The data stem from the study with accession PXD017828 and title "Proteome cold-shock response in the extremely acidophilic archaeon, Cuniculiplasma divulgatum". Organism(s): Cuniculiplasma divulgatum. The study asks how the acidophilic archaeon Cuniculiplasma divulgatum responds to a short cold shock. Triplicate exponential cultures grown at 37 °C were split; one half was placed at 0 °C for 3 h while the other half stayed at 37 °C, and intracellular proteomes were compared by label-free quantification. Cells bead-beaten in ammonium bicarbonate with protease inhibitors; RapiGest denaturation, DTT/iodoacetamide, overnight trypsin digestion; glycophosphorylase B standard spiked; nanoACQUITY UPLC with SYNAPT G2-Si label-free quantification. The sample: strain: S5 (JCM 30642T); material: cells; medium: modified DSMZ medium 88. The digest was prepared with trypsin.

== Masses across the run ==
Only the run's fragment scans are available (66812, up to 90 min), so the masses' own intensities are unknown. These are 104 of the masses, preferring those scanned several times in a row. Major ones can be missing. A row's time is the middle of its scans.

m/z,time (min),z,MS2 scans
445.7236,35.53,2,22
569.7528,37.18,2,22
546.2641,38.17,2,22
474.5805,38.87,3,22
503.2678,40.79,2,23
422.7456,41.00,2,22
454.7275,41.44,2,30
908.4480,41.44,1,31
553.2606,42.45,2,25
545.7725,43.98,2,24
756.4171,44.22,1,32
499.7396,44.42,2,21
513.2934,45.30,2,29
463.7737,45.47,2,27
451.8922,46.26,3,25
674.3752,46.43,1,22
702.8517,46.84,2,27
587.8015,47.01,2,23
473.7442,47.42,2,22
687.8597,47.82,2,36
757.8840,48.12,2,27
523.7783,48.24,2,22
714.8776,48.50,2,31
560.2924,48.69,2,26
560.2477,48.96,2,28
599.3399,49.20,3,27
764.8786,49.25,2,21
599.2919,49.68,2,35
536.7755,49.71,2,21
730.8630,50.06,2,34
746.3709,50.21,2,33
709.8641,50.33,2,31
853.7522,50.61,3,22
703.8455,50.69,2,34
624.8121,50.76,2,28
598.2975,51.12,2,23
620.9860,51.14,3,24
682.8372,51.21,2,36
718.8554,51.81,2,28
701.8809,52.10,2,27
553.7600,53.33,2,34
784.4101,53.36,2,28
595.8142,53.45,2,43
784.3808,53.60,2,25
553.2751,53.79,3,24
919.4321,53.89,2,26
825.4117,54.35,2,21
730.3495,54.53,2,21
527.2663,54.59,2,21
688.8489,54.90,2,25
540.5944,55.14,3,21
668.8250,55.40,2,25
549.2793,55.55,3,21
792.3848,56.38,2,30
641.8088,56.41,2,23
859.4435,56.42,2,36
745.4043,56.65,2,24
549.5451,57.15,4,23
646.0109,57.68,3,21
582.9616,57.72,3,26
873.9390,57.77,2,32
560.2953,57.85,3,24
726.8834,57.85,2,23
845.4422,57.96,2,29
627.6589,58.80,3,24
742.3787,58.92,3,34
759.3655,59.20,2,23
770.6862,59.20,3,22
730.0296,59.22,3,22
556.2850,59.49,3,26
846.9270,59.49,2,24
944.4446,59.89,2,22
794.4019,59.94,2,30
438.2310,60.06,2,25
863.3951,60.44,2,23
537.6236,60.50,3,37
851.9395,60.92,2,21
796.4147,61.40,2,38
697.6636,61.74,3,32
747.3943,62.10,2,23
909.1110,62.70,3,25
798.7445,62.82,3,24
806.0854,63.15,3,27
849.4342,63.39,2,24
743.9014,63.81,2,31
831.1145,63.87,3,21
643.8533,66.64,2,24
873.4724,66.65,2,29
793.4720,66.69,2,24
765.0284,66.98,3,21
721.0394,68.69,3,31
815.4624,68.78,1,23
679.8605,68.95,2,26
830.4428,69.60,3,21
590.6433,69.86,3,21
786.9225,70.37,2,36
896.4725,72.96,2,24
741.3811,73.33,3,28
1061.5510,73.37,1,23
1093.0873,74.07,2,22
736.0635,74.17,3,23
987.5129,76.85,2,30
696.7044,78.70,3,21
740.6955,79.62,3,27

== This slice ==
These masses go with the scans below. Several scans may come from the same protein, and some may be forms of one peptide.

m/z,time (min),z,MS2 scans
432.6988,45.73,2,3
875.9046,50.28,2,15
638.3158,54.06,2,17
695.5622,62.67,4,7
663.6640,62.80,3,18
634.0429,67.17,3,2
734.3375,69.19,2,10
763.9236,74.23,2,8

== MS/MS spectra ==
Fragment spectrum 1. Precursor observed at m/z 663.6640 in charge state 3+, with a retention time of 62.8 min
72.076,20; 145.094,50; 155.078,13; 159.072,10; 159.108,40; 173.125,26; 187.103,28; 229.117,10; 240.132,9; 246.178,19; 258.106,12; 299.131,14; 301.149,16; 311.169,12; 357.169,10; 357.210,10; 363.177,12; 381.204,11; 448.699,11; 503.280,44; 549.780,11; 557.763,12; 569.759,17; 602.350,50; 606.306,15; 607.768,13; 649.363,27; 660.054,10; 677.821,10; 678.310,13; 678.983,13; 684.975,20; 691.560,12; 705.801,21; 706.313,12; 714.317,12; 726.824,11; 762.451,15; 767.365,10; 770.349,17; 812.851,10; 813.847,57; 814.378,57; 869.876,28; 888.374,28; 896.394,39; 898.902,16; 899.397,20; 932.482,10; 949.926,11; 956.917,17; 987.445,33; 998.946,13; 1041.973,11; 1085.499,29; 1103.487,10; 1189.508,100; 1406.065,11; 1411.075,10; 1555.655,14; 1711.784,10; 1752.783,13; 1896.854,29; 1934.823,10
Best hit: EKPWSGGGNAGDALEVFVR
Probability: 60%
Source protein: Alanine--tRNA ligase (alaS, A0A1N5SZ57), if the peptide is right
Ion assignments: 503.28 = y9^2; 896.39 = b9-NH3; 649.36 = y5; 569.76 = b12-H2O^2; 762.45 = y6; 726.82 = b15-NH3^2; 448.70 = b9-NH3^2; 240.13 = b2-H2O

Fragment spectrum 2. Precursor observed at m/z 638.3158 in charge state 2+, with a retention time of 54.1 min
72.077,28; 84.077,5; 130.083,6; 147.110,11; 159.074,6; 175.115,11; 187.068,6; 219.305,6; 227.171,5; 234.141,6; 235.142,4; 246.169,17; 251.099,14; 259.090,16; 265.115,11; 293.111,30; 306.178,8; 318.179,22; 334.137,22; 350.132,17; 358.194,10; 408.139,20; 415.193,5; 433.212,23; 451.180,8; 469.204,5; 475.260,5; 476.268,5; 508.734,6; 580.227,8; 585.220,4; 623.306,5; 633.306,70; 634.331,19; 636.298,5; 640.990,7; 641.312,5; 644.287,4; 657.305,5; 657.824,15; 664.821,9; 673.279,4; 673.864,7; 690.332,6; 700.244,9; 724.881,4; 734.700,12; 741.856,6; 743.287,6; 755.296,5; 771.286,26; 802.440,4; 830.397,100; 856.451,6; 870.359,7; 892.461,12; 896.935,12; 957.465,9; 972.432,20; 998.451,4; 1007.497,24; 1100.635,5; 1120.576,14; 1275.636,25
Best hit: MNDLDLVGVSGR
Probability: 90%
Source protein: Alanine--tRNA ligase (alaS, A0A1N5SZ57)
Ion assignments: 1275.64 = precursor; 957.47 = b9; 475.26 = y5; 802.44 = y8

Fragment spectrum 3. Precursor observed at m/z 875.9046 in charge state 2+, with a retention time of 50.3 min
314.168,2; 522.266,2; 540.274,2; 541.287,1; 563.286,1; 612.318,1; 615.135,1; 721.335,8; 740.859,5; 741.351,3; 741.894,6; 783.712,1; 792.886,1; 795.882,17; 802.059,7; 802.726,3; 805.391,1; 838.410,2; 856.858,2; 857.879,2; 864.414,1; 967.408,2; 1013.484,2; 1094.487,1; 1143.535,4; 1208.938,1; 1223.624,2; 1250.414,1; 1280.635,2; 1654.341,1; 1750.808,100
Best hit: EDPEGPIEIEGSTYSK
Probability: 60%
Source protein: Alanine--tRNA ligase (alaS, A0A1N5SZ57), if the peptide is right
Ion assignments: 1750.81 = precursor; 1223.62 = y11; 1280.64 = y12; 1013.48 = y9; 612.32 = y11^2

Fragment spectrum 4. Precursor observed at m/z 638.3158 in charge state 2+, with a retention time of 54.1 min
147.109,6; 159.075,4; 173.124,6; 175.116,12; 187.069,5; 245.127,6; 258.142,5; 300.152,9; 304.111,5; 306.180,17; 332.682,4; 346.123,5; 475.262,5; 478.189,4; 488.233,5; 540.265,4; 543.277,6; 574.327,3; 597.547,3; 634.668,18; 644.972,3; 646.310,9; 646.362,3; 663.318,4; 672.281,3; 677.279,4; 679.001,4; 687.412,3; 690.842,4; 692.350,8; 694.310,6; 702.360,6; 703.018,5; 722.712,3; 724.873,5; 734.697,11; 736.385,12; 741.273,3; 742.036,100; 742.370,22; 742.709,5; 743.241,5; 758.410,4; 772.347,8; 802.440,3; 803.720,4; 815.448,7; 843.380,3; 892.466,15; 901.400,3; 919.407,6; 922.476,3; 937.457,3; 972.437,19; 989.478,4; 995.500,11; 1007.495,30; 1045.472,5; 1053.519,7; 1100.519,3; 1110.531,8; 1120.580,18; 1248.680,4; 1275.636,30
Best hit: MNDLDLVGVSGR
Probability: 90%
Source protein: Alanine--tRNA ligase (alaS, A0A1N5SZ57)
Ion assignments: 1275.64 = precursor; 175.12 = y1; 475.26 = y5; 687.41 = y7; 802.44 = y8; 574.33 = y6

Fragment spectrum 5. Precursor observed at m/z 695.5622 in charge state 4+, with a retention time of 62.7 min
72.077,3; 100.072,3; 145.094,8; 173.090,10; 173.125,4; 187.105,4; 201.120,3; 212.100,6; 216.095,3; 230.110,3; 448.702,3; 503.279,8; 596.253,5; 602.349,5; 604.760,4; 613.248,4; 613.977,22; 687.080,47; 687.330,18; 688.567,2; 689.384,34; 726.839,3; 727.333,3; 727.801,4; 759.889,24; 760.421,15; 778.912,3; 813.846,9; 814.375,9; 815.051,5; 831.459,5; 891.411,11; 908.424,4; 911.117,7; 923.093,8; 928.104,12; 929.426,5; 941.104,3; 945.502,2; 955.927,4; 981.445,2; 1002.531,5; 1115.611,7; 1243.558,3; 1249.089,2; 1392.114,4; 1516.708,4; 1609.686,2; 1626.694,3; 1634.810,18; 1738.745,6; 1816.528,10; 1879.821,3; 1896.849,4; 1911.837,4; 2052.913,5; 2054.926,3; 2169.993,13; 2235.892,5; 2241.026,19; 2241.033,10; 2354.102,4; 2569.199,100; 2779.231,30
Best hit: no confident match

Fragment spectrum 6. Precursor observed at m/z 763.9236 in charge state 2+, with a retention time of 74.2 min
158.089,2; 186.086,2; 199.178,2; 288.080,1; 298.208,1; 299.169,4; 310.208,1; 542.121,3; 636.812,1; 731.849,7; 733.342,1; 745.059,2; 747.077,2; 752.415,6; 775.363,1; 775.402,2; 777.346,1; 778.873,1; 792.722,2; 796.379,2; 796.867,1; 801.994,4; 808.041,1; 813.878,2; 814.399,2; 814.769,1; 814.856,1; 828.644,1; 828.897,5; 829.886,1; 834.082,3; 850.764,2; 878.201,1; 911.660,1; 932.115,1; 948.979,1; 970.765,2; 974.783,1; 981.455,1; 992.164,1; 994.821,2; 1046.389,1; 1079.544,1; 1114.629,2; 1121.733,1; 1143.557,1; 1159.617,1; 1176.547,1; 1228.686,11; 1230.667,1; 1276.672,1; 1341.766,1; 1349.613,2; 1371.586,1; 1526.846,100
Best hit: NAINQELLEELLK
Probability: 90%
Source protein: Enoyl-CoA hydratase (CSP5_1869, A0A1N5WJM2)
Ion assignments: 1228.69 = y10; 299.17 = b3; 186.09 = b2; 158.09 = a2; 1114.63 = y9; 1341.77 = y11

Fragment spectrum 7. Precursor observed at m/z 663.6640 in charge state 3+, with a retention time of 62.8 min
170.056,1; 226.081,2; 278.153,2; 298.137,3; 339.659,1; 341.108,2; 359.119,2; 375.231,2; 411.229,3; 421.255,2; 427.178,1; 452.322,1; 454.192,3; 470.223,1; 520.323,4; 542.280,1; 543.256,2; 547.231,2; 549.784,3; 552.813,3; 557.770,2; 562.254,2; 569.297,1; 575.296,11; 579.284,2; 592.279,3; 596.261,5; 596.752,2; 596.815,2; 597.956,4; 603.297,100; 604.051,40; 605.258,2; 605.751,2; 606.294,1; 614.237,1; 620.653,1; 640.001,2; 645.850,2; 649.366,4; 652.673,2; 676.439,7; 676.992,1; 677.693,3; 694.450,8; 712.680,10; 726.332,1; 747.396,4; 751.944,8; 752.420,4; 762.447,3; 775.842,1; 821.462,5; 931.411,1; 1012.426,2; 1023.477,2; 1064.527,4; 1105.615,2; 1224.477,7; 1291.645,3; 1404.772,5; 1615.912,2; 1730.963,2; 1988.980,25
Best hit: EKPWSGGGNAGDALEVFVR
Probability: 60%
Source protein: Alanine--tRNA ligase (alaS, A0A1N5SZ57), if the peptide is right
Ion assignments: 1988.98 = precursor; 649.37 = y5; 520.32 = y4; 762.45 = y6; 605.26 = b13-H2O^2; 605.75 = b13-NH3^2; 1023.48 = b11-H2O; 421.26 = y3; 620.65 = y18^3; 726.33 = b15-H2O^2

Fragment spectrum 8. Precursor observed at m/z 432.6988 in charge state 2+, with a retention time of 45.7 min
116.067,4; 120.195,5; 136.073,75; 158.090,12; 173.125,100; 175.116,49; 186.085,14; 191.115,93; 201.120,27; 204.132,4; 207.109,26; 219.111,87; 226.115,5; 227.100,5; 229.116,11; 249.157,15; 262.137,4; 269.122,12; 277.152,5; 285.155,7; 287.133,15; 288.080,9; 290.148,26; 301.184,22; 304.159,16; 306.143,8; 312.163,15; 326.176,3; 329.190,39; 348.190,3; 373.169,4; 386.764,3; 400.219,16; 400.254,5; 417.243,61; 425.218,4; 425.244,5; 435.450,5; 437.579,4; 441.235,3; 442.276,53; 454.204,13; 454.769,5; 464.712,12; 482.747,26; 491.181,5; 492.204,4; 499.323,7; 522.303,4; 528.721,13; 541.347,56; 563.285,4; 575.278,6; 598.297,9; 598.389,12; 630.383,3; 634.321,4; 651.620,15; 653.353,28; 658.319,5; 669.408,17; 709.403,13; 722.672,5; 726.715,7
Best hit: not identified

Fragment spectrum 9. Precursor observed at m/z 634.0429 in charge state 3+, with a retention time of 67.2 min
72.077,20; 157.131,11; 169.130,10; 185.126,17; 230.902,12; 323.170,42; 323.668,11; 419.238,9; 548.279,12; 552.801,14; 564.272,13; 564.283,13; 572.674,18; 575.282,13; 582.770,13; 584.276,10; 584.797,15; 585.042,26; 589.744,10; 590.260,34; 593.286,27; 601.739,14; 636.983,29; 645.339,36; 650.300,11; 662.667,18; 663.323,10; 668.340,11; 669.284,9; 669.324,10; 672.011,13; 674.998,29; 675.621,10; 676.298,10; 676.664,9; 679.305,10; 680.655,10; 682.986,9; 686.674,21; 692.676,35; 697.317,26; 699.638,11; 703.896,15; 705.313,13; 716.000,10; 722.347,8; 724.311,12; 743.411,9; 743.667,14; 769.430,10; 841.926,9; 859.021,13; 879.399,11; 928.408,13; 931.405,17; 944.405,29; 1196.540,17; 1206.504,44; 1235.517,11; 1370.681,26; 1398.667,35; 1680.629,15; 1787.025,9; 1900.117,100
Best hit: LAVPIALSKPDSFILSTK
Probability: 60%
Source protein: Alanine--tRNA ligase (alaS, A0A1N5SZ57), if the peptide is right
Ion assignments: 1900.12 = precursor; 572.67 = y16^3; 185.13 = b2; 703.90 = y13^2; 157.13 = a2; 1787.03 = y17

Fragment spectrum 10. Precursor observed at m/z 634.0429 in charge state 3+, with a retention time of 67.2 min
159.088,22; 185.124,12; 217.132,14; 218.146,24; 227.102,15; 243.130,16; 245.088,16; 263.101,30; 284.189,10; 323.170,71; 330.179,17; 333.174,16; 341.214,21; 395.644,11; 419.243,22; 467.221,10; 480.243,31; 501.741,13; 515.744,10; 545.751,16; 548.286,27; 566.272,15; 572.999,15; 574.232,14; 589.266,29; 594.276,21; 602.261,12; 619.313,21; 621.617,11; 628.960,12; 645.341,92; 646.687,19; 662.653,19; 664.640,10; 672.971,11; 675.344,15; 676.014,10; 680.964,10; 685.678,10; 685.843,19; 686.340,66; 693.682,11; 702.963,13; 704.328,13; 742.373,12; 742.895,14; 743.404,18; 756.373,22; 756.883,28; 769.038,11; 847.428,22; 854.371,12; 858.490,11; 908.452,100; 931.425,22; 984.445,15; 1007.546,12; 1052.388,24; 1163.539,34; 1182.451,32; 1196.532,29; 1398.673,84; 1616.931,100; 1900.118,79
Best hit: LAVPIALSKPDSFILSTK
Probability: 60%
Source protein: Alanine--tRNA ligase (alaS, A0A1N5SZ57), if the peptide is right
Ion assignments: 1616.93 = y15; 1900.12 = precursor; 1007.55 = y9; 858.49 = y16^2

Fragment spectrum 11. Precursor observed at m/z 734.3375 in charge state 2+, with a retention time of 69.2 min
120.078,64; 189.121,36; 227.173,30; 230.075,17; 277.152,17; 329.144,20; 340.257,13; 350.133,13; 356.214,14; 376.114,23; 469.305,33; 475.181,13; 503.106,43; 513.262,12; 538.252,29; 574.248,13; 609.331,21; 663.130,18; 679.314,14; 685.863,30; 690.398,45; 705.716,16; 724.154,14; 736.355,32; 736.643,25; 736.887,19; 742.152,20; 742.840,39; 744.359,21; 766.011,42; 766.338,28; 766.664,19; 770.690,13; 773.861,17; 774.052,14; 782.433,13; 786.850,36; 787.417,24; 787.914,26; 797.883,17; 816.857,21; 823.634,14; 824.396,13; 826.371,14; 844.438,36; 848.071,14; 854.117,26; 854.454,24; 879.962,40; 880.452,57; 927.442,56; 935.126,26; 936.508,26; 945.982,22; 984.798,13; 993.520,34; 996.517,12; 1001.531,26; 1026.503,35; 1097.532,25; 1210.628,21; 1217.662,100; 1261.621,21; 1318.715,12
Best hit: MSNIVSEMINSDK
Probability: 60%
Source protein: Enoyl-CoA hydratase (CSP5_1869, A0A1N5WJM2), if the peptide is right
Ion assignments: none

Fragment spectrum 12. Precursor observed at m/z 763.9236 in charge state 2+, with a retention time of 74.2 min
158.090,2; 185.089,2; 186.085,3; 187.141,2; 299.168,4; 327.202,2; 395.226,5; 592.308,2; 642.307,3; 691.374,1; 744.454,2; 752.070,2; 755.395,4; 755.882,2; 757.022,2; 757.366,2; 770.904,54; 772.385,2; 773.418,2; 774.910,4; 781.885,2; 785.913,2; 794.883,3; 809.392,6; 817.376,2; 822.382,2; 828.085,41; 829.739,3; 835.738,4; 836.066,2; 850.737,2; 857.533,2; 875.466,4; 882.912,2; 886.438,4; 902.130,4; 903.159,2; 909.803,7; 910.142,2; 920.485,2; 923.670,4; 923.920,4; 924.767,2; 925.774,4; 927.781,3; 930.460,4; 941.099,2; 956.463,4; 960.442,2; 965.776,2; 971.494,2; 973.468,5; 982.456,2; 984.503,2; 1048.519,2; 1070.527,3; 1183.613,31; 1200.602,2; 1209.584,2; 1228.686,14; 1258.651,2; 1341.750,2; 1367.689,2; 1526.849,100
The same precursor as scan 6 and at about the same time. Shared peaks include that scan's b2, b3, y10 and y11.
Best hit: NAINQELLEELLK
Probability: 90%
Source protein: Enoyl-CoA hydratase (CSP5_1869, A0A1N5WJM2)
Ion assignments: 1228.69 = y10; 755.40 = precursor-NH3^2; 299.17 = b3; 186.09 = b2; 1341.75 = y11; 158.09 = a2; 857.53 = y7; 744.45 = y6

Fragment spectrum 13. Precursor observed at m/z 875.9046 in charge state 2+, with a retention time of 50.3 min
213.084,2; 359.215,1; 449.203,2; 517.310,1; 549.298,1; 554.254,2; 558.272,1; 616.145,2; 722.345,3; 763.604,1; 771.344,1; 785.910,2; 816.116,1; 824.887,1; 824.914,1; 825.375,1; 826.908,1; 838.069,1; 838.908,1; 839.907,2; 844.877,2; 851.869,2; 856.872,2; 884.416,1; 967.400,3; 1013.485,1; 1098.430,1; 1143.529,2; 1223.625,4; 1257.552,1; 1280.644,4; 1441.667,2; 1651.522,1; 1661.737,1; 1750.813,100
Best hit: EDPEGPIEIEGSTYSK
Probability: 90%
Source protein: Alanine--tRNA ligase (alaS, A0A1N5SZ57)
Ion assignments: 1750.81 = precursor; 1223.63 = y11; 1280.64 = y12; 771.34 = y7; 1013.49 = y9

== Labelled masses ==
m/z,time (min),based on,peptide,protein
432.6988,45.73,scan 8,not assigned,-
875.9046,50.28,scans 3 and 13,EDPEGPIEIEGSTYSK,alaS
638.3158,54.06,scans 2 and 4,MNDLDLVGVSGR,alaS
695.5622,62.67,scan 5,not assigned,-
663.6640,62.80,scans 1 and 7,EKPWSGGGNAGDALEVFVR (uncertain),"alaS, if the peptide is right"
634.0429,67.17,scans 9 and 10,LAVPIALSKPDSFILSTK (uncertain),"alaS, if the peptide is right"
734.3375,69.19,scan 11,MSNIVSEMINSDK (uncertain),"Enoyl-CoA hydratase (A0A1N5WJM2), if the peptide is right"
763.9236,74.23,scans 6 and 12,NAINQELLEELLK,Enoyl-CoA hydratase (A0A1N5WJM2)

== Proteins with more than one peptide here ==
- Scans 2, 4 and 13: 2 peptides of Alanine--tRNA ligase (alaS, A0A1N5SZ57). These scans cover residues 131-142 and 223-238 of its 880 residues. Scans 1, 3, 7, 9 and 10 may belong here too.